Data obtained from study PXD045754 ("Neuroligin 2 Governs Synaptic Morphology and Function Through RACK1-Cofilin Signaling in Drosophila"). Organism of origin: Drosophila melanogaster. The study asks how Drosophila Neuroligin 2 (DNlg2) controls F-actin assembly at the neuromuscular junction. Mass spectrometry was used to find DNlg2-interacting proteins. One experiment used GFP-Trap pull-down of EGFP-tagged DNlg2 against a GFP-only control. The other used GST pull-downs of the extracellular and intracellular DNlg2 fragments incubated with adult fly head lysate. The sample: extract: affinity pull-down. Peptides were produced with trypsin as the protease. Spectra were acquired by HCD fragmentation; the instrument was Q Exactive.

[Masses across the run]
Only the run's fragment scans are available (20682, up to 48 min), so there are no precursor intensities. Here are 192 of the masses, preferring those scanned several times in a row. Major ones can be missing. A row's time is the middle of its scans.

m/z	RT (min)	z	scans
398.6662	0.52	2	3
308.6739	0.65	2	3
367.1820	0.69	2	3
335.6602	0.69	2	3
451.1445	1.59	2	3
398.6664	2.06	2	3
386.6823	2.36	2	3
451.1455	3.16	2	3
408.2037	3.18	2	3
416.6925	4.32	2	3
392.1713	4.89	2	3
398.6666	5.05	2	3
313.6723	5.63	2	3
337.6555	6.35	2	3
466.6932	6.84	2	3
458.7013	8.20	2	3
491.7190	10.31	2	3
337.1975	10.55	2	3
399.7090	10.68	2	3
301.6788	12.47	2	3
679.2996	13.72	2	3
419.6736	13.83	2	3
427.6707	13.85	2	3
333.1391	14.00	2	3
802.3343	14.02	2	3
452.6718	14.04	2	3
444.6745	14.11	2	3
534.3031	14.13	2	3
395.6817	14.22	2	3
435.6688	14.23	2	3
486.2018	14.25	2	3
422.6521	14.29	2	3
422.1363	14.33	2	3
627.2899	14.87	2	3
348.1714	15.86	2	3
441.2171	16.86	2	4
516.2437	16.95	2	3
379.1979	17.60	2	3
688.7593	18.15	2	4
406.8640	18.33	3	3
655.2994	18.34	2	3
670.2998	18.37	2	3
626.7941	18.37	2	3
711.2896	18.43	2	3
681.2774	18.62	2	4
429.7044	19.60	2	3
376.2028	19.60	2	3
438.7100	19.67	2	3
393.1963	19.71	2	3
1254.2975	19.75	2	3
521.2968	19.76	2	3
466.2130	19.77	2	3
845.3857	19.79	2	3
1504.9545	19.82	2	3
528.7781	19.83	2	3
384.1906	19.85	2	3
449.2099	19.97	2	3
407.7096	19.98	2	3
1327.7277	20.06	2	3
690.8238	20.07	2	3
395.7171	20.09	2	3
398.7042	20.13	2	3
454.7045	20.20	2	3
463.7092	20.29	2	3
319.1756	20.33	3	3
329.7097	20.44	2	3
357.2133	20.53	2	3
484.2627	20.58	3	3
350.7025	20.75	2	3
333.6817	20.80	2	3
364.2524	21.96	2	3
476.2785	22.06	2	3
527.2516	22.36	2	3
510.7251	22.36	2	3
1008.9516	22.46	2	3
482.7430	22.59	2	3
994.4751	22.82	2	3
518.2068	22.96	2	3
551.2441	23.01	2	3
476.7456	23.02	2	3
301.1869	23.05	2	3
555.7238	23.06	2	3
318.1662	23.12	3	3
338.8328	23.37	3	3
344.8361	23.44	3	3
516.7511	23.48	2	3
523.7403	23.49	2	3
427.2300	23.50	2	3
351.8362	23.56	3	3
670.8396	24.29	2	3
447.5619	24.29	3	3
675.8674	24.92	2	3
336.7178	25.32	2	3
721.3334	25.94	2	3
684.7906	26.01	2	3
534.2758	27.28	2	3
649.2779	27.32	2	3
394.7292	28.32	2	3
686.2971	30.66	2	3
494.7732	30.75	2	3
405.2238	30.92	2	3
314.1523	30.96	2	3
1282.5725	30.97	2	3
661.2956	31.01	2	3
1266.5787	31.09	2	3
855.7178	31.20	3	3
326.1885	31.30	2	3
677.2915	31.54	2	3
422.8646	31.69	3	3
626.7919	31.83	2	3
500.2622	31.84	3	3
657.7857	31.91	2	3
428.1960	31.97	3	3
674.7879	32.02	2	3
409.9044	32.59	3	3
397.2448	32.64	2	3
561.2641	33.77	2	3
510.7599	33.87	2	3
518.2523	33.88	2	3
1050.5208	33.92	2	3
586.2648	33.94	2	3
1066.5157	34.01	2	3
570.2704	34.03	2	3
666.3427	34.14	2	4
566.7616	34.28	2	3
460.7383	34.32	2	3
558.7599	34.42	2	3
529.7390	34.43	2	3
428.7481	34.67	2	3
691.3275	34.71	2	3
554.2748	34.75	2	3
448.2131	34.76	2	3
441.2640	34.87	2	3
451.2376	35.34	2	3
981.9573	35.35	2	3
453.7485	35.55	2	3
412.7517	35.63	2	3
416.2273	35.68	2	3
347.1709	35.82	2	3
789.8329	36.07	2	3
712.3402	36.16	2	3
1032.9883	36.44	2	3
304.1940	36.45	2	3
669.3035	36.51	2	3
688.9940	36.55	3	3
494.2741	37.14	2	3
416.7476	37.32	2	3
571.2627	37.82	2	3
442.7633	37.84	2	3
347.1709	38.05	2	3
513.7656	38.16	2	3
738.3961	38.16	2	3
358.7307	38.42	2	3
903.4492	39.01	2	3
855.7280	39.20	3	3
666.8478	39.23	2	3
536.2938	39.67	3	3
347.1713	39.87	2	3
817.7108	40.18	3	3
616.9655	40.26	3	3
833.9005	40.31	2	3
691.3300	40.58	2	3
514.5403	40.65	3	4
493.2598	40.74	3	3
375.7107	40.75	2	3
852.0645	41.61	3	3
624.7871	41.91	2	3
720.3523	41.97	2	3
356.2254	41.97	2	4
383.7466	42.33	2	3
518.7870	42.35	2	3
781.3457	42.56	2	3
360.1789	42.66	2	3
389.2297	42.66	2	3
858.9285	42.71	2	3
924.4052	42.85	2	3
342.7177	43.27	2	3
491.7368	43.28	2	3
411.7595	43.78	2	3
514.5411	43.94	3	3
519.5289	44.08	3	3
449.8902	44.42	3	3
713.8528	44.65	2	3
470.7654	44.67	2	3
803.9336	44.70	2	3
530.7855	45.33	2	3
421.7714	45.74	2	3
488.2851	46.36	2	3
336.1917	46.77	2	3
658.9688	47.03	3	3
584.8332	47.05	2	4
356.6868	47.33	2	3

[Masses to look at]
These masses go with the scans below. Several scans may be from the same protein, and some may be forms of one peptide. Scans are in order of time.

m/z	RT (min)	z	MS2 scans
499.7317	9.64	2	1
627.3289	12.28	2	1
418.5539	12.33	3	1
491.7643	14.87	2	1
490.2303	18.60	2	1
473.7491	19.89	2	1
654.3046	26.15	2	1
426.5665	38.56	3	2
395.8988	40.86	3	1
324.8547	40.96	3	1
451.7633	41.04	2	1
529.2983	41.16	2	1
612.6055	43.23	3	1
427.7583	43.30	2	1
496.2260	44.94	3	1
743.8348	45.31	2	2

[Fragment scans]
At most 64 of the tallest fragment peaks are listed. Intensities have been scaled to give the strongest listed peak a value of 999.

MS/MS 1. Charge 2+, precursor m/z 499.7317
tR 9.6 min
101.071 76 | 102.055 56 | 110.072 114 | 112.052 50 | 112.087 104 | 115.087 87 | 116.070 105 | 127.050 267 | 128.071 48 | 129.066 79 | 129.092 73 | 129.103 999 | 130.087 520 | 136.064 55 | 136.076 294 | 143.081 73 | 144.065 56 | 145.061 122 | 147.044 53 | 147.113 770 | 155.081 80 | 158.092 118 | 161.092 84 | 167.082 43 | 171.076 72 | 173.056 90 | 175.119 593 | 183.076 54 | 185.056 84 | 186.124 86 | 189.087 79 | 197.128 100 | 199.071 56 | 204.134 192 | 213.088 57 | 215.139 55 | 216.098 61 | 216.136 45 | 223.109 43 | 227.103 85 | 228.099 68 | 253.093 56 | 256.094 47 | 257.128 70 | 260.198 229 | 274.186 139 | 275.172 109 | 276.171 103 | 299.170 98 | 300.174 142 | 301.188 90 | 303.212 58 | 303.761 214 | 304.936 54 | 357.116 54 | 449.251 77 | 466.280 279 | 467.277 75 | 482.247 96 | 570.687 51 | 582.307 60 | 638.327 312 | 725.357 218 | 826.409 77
Peak annotations:
immonium R-NH3	112.087
immonium Y	136.076
a2	145.061
y1-NH3	158.092
b2	173.056
y1	175.119
b3-H2O	256.094
y2	303.212
y3-NH3	449.251
y3	466.280
y5	638.327
y6	725.357
y7	826.409
Proposed sequence: GDTSGDYKR (0.99)

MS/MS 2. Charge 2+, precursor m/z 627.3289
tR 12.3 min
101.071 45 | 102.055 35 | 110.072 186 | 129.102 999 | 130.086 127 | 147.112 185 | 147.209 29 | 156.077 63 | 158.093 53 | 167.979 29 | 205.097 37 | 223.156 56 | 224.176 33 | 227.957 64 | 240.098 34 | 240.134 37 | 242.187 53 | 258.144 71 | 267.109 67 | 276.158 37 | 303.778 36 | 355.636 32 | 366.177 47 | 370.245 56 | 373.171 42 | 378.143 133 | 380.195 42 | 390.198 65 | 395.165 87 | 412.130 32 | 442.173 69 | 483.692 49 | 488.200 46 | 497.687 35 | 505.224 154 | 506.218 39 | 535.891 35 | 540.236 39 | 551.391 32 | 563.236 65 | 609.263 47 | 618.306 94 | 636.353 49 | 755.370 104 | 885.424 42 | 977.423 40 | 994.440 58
Peak annotations:
immonium Q	101.071
immonium E	102.055
immonium H	110.072
y1-H2O	129.102
y1-NH3	130.086
y1	147.112
b2-H2O	224.176
b2	242.187
y2-H2O	258.144
y2	276.158
internal HID	366.177
b3	370.245
y3-NH3	373.171
internal EHI	380.195
y3	390.198
internal QEH	395.165
y4-NH3	488.200
y4	505.224
y5	618.306
b5	636.353
y6	755.370
y8-H2O	994.440
Proposed sequence: LKQEHIDNEK (0.99)

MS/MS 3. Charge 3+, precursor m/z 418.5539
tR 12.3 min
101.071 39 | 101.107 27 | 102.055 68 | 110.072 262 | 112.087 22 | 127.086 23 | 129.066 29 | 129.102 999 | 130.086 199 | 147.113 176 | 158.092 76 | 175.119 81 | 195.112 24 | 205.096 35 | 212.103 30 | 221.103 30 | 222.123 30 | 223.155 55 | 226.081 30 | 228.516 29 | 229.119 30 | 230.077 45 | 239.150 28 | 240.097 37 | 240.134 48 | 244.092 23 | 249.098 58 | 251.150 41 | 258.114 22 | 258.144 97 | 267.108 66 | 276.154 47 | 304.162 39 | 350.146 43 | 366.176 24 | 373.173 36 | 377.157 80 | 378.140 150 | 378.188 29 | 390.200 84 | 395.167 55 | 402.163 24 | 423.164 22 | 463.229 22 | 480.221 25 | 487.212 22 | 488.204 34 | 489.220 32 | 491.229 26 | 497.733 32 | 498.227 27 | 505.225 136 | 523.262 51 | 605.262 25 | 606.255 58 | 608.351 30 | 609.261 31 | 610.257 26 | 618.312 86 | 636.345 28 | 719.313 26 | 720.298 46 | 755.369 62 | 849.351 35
The same neutral mass as scan 2, at another charge and at about the same time. Recurring here: scan 2's b5, y1, y2, y3, y4, y5 and y6.
Peak annotations:
immonium Q	101.071
immonium K	101.107
immonium E	102.055
immonium H	110.072
y1-H2O	129.102
y1-NH3	130.086
y1	147.113
y2-H2O	258.144
y2	276.154
internal HID	366.176
y3-NH3	373.173
internal QEH-H2O	377.157
y6^2	378.188
y3	390.200
internal QEH	395.167
internal HIDN	480.221
y4-H2O	487.212
y4-NH3	488.204
y8-H2O^2	497.733
y8-NH3^2	498.227
y4	505.225
internal KQEH	523.262
a5	608.351
y5	618.312
b5	636.345
y6	755.369
Proposed sequence: LKQEHIDNEK (0.99)

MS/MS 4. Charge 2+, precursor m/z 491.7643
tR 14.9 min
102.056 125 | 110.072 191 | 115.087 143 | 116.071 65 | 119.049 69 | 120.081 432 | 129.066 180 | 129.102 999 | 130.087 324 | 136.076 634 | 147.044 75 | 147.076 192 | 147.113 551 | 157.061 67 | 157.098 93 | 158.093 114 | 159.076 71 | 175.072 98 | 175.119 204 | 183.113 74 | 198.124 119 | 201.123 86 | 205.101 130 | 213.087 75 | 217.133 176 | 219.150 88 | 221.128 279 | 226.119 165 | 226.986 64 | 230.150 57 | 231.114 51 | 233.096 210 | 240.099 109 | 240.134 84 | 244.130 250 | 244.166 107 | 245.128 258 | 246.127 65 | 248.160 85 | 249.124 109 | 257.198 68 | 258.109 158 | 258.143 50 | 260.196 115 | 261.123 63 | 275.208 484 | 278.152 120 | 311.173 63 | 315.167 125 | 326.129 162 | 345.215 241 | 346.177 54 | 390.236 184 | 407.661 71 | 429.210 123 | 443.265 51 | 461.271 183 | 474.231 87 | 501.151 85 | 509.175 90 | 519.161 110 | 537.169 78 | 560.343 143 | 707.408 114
Peak annotations:
immonium F	120.081
y1-H2O	129.102
y1-NH3	130.087
a2	147.076
y1	147.113
b2-H2O	157.061
b2	175.072
y2-H2O	257.198
b3-H2O	258.109
y2	275.208
internal AN(deam)K	315.167
y3	390.236
y4	461.271
y5	560.343
y6	707.408
Proposed sequence: SSTFVAN(deam)KK (0.99)

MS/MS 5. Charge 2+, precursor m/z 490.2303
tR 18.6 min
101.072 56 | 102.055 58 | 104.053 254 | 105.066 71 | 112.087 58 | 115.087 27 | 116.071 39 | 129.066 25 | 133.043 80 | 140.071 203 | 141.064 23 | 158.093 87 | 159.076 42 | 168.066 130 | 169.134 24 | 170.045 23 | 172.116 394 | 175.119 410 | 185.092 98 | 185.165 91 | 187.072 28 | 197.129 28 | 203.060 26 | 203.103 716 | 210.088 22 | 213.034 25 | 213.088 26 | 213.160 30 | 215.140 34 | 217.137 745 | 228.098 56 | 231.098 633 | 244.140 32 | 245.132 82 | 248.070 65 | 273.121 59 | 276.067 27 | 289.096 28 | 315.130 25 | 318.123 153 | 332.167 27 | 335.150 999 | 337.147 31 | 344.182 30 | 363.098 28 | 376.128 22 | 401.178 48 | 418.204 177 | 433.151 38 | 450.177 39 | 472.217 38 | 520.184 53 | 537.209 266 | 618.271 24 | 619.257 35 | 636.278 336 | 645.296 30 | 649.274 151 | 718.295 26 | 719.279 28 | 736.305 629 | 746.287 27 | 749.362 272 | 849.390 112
Peak annotations:
immonium E	102.055
immonium R-NH3	112.087
immonium C(cam)	133.043
y1-NH3	158.093
y1	175.119
internal IV-CO	185.165
a2	203.103
b2-H2O	213.088
internal IV	213.160
b2	231.098
internal DC(cam)-CO	248.070
internal DC(cam)	276.067
y2-NH3	318.123
y2	335.150
b3	344.182
internal SDC(cam)	363.098
y3-NH3	433.151
y3	450.177
y4-NH3	520.184
y4	537.209
y5-H2O	618.271
y5-NH3	619.257
y5	636.278
y6	749.362
Proposed sequence: TEIVSDC(cam)R (0.99)

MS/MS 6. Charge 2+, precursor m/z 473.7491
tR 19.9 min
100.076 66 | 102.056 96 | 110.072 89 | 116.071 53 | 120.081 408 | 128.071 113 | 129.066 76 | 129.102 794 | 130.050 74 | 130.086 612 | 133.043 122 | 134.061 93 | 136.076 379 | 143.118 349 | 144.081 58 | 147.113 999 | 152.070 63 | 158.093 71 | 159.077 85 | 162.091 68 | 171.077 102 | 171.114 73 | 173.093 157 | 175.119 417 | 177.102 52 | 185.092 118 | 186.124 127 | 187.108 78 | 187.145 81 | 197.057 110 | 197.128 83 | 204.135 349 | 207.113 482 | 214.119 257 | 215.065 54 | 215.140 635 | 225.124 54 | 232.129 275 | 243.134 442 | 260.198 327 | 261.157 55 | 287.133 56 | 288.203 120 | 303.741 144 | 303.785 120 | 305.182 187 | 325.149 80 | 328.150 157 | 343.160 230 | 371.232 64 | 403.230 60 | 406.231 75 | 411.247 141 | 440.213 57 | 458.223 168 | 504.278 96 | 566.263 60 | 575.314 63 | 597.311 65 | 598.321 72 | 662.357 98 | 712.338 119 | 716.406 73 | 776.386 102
Peak annotations:
immonium E	102.056
a2	143.118
y1-NH3	158.093
b2	171.114
y1	175.119
y2-NH3	287.133
y3	403.230
y4	504.278
y5	575.314
y7	776.386
Proposed sequence: GLNSATVER (0.90)

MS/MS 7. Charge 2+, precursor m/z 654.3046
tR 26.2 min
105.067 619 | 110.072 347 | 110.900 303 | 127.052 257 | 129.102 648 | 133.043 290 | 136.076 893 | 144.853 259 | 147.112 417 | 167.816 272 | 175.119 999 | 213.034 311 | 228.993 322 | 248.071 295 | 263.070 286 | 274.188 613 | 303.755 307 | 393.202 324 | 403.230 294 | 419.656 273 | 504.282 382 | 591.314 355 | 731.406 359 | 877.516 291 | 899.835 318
Peak annotations:
immonium C(cam)	133.043
y1	175.119
b2	248.071
y2	274.188
y3	403.230
y4	504.282
y6	731.406
Proposed sequence: SC(cam)NNTNLTEVR (0.99)

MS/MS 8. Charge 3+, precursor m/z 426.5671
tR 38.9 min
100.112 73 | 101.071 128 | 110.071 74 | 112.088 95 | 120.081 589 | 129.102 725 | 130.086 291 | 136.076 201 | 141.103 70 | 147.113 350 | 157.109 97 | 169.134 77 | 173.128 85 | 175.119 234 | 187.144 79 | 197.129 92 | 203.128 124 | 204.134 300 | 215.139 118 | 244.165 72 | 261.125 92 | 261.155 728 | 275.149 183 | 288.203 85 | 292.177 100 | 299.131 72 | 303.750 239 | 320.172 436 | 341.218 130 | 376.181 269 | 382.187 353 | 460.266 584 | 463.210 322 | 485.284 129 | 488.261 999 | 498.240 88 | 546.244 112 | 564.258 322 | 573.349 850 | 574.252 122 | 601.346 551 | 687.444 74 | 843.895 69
Peak annotations:
immonium R-NH3	112.088
y1-H2O	129.102
y1-NH3	130.086
immonium Y	136.076
y1	147.113
internal LT-CO	187.144
internal LT-H2O	197.129
y2	204.134
internal LT	215.139
internal YP	261.125
y3	261.155
a2	292.177
b2	320.172
y4	376.181
a4	460.266
y5	463.210
b4	488.261
y6-H2O	546.244
y6	564.258
a5	573.349
b5	601.346
Proposed sequence: RYPALLTSDGGK (0.99)

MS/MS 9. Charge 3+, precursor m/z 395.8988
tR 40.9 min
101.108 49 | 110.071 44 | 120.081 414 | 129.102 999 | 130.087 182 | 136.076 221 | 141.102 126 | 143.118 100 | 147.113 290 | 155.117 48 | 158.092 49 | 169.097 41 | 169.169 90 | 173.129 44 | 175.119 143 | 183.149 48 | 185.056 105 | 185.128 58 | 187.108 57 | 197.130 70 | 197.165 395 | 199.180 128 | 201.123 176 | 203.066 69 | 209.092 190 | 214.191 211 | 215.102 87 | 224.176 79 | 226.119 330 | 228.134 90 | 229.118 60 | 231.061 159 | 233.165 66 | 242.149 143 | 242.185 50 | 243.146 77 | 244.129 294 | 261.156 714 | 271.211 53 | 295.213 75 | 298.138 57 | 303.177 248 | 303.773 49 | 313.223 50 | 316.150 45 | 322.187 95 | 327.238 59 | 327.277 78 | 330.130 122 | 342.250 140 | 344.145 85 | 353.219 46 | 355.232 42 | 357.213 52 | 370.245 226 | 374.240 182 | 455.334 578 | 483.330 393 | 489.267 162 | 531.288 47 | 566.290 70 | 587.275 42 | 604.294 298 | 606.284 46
Peak annotations:
a1	101.108
y1-H2O	129.102
y1-NH3	130.087
y1	147.113
a2	214.191
b2-H2O	224.176
b5-H2O^2	233.165
internal IAG	242.149
b2	242.185
y2-H2O	243.146
y2-NH3	244.129
y2	261.156
b3-H2O	295.213
b3	313.223
internal VDD	330.130
a4	342.250
internal DDI	344.145
b4-NH3	353.219
internal IAGI	355.232
y3-NH3	357.213
b4	370.245
y3	374.240
a5	455.334
b5	483.330
y4	489.267
y5	604.294
Proposed sequence: KIAGIVDDINK (0.99)

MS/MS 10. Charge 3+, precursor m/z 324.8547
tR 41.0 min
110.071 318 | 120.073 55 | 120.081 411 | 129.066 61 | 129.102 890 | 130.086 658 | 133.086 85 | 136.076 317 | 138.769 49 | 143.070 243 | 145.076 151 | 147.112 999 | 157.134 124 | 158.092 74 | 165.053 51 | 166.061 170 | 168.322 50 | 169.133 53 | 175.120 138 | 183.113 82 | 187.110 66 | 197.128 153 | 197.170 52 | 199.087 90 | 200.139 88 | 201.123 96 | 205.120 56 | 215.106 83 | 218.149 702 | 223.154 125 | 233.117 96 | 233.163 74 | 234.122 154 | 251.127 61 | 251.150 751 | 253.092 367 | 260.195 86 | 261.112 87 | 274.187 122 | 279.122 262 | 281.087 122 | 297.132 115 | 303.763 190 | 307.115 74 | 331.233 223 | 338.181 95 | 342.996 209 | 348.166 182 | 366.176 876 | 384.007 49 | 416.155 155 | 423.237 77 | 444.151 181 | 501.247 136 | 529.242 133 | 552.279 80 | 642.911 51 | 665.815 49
Peak annotations:
immonium H	110.071
y1-H2O	129.102
y1-NH3	130.086
immonium Y	136.076
y1	147.112
y2-H2O	200.139
y2-NH3	201.123
y2	218.149
a2	223.154
b2	251.150
internal HD	253.092
y3	331.233
a3	338.181
b3-H2O	348.166
b3	366.176
internal HDY	416.155
a4	501.247
b4	529.242
Proposed sequence: LHDYLIAK (0.99)

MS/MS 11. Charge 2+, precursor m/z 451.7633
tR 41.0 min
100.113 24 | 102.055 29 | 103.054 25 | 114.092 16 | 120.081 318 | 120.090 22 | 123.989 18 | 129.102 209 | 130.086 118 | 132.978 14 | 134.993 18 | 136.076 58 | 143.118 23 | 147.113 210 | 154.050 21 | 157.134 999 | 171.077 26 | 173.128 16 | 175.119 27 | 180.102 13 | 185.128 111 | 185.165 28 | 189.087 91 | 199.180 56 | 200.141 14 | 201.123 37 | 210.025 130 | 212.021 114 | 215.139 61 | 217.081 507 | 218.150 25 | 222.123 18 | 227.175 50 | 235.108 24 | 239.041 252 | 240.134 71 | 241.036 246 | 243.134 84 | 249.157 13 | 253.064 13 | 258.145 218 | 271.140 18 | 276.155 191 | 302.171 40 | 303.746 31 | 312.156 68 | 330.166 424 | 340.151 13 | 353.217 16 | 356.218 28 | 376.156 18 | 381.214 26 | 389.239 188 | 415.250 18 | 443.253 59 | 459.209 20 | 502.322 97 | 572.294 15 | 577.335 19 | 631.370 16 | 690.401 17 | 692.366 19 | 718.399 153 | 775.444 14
Peak annotations:
immonium E	102.055
y1-H2O	129.102
y1-NH3	130.086
y1	147.113
a2	157.134
internal IS-CO	173.128
b2	185.128
internal SE-CO	189.087
internal IL-CO	199.180
internal IS	201.123
internal EI-CO	215.139
internal SE	217.081
internal IL	227.175
internal EI	243.134
y2-H2O	258.145
y2	276.155
internal ISE-H2O	312.156
internal ISE	330.166
internal EIL	356.218
y3	389.239
parent-NH3^2	443.253
y4	502.322
y5	631.370
y6	718.399
Proposed sequence: AISEILEK (0.99)

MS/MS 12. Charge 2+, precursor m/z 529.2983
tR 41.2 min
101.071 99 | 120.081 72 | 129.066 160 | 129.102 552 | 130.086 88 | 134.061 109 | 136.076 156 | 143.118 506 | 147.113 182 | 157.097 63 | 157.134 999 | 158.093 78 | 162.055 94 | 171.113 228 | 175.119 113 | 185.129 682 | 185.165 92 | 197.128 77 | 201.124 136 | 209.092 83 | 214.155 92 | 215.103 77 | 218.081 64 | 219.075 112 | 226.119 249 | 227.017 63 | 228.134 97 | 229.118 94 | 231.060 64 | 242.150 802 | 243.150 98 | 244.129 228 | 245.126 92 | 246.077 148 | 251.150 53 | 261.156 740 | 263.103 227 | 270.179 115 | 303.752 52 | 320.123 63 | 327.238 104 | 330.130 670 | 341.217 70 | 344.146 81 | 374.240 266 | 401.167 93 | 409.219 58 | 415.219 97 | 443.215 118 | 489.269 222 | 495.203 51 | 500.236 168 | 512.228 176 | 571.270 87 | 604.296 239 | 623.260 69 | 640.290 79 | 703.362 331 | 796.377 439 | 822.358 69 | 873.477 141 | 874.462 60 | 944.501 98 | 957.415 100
Compared with scan 9, the neutral mass is about 128.09 Da lighter. The peaks in common include scan 9's y1, y2, y3, y4 and y5. Moved by the same mass: scan 9's b3 to 185.129 (b2 here), b4 to 242.150 (b3 here).
Peak annotations:
internal AG-CO	101.071
internal AG	129.066
y1-H2O	129.102
y1-NH3	130.086
internal GI-CO	143.118
y1	147.113
a2	157.134
internal GI	171.113
b2	185.129
internal DI-CO	201.124
a3	214.155
internal VD	215.103
internal IN	228.134
internal DI	229.118
internal DD	231.060
b3	242.150
y2-NH3	244.129
y2	261.156
internal VDD	330.130
internal AGIV	341.217
internal DDI	344.146
y3	374.240
internal IVDD	443.215
y4	489.269
y5	604.296
y6	703.362
y9	944.501
Proposed sequence: IAGIVDDINK (0.99)

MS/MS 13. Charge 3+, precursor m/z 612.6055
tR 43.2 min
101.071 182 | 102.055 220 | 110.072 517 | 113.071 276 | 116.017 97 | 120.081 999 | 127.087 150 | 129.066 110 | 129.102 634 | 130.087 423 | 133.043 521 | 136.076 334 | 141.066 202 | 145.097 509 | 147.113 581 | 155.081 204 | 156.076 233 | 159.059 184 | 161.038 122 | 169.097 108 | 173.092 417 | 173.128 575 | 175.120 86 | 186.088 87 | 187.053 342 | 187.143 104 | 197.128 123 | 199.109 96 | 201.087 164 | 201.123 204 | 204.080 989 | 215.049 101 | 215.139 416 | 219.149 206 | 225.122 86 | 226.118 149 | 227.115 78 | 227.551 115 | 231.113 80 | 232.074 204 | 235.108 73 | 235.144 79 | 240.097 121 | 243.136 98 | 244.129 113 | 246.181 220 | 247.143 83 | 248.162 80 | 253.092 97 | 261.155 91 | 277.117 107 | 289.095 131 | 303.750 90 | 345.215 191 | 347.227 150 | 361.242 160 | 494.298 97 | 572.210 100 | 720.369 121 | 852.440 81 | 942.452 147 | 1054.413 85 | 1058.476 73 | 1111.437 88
Peak annotations:
immonium Q	101.071
immonium E	102.055
immonium H	110.072
immonium F	120.081
y1-H2O	129.102
y1-NH3	130.087
a1	133.043
y1	147.113
a2	204.080
internal AGP	226.118
b2	232.074
y2	246.181
b3	289.095
y3	347.227
y4	494.298
y8	942.452
Proposed sequence: C(cam)AGPAGQHDFGDEFTVK (0.90)

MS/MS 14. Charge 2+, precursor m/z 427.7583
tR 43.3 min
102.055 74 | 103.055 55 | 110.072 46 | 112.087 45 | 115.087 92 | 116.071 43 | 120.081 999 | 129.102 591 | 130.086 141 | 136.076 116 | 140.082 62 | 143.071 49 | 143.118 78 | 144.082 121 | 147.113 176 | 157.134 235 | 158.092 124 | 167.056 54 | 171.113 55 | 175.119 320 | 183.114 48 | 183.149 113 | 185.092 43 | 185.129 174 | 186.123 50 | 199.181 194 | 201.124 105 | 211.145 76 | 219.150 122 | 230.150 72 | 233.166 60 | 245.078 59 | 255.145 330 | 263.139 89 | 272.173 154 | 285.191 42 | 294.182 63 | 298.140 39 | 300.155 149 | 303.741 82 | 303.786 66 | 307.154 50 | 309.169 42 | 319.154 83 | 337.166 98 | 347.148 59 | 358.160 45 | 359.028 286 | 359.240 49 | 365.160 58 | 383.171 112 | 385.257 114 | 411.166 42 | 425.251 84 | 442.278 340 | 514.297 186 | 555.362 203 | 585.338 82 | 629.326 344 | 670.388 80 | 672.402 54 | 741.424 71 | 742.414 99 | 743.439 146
Peak annotations:
immonium R-NH3	112.087
a2	157.134
y1-NH3	158.092
y1	175.119
b2	185.129
b3	300.155
y4-NH3	425.251
y4	442.278
y5	555.362
y6	670.388
y7	741.424
Proposed sequence: LADIPLGR (0.99)

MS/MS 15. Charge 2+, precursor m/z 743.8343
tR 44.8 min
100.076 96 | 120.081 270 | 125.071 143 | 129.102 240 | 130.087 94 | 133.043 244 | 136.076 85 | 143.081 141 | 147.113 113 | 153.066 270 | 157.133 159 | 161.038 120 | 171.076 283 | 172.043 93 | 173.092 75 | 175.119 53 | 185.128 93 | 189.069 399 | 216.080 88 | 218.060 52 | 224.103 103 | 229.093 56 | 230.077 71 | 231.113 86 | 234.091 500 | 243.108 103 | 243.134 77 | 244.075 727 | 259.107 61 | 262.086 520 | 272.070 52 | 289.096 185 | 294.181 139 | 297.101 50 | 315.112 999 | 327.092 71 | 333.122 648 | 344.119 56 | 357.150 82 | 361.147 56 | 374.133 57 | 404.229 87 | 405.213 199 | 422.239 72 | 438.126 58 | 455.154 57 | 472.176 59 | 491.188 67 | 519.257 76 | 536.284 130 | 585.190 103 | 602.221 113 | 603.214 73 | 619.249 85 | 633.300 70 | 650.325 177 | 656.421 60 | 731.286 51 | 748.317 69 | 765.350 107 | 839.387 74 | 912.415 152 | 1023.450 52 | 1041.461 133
Peak annotations:
immonium F	120.081
y1-H2O	129.102
y1-NH3	130.087
a1	133.043
y1	147.113
internal AI-CO	157.133
internal TA	173.092
internal AI	185.128
internal NN	229.093
internal DN	230.077
a2	234.091
internal NQ	243.108
internal IE	243.134
b2-H2O	244.075
b2	262.086
y2	294.181
b3-H2O	315.112
b3	333.122
internal DNN	344.119
internal NNQ	357.150
y3-H2O	404.229
y3-NH3	405.213
y3	422.239
internal DNNQ	472.176
internal FDNN	491.188
y4-NH3	519.257
y4	536.284
y5-NH3	633.300
y5	650.325
y6	765.350
y7	912.415
y8-H2O	1023.450
y8	1041.461
Proposed sequence: C(cam)TAIEFDNNQFK (0.99)

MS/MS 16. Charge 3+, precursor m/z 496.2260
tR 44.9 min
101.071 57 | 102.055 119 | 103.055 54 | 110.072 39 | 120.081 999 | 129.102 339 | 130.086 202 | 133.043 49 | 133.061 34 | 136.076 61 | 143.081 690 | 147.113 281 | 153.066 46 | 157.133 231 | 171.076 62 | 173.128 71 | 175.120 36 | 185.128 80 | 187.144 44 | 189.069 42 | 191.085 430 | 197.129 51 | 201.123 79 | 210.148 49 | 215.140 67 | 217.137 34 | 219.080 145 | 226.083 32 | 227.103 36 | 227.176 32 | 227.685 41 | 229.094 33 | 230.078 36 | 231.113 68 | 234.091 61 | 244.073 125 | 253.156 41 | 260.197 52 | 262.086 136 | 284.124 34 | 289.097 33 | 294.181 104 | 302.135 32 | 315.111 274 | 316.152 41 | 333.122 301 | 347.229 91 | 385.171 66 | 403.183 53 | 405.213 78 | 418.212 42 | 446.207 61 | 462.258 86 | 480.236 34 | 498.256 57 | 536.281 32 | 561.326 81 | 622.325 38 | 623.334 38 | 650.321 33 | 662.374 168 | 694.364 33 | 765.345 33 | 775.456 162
Same neutral mass as scan 15, at another charge and at about the same time. Shared peaks include scan 15's b2, b3, y1, y2, y4, y5 and y6.
Peak annotations:
immonium Q	101.071
immonium E	102.055
immonium F	120.081
y1-H2O	129.102
y1-NH3	130.086
a1	133.043
y1	147.113
a2	234.091
b2-H2O	244.073
b2	262.086
y2	294.181
b3-H2O	315.111
b3	333.122
y3-NH3	405.213
a4	418.212
b4	446.207
y4	536.281
y5	650.321
y6	765.345
Proposed sequence: C(cam)TAIEFDNNQFK (0.99)

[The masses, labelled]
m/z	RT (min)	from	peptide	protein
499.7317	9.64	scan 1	GDTSGDYKR	a variant or close relative of AnxB9
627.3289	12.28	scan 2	LKQEHIDNEK	apolpp
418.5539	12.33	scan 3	LKQEHIDNEK	apolpp
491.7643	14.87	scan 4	SSTFVAN(deam)KK	apolpp
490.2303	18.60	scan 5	TEIVSDC(cam)R	apolpp
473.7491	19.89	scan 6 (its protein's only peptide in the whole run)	GLNSATVER	CG9853 (rests on one peptide)
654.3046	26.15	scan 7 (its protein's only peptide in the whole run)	SC(cam)NNTNLTEVR	Ddx1 (rests on one peptide)
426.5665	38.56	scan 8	RYPALLTSDGGK	apolpp
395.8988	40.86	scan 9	KIAGIVDDINK	apolpp
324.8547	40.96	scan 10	LHDYLIAK	apolpp
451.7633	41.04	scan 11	AISEILEK	apolpp
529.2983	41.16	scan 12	IAGIVDDINK	apolpp
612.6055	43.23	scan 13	C(cam)AGPAGQHDFGDEFTVK	apolpp
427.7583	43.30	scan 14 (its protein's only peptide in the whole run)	LADIPLGR	raptor-RA (rests on one peptide)
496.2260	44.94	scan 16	C(cam)TAIEFDNNQFK	apolpp
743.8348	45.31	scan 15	C(cam)TAIEFDNNQFK	apolpp

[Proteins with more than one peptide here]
- Scans 2, 3, 4, 5, 8, 9, 10, 11, 12, 13, 15 and 16: 10 peptides of Apolipophorins (apolpp, Q9V496). These scans cover residues 2504-2522, 2679-2696, 2949-2960, 3037-3053, 3109-3120, 3315-3322 and 3339-3347 of its 3351 residues.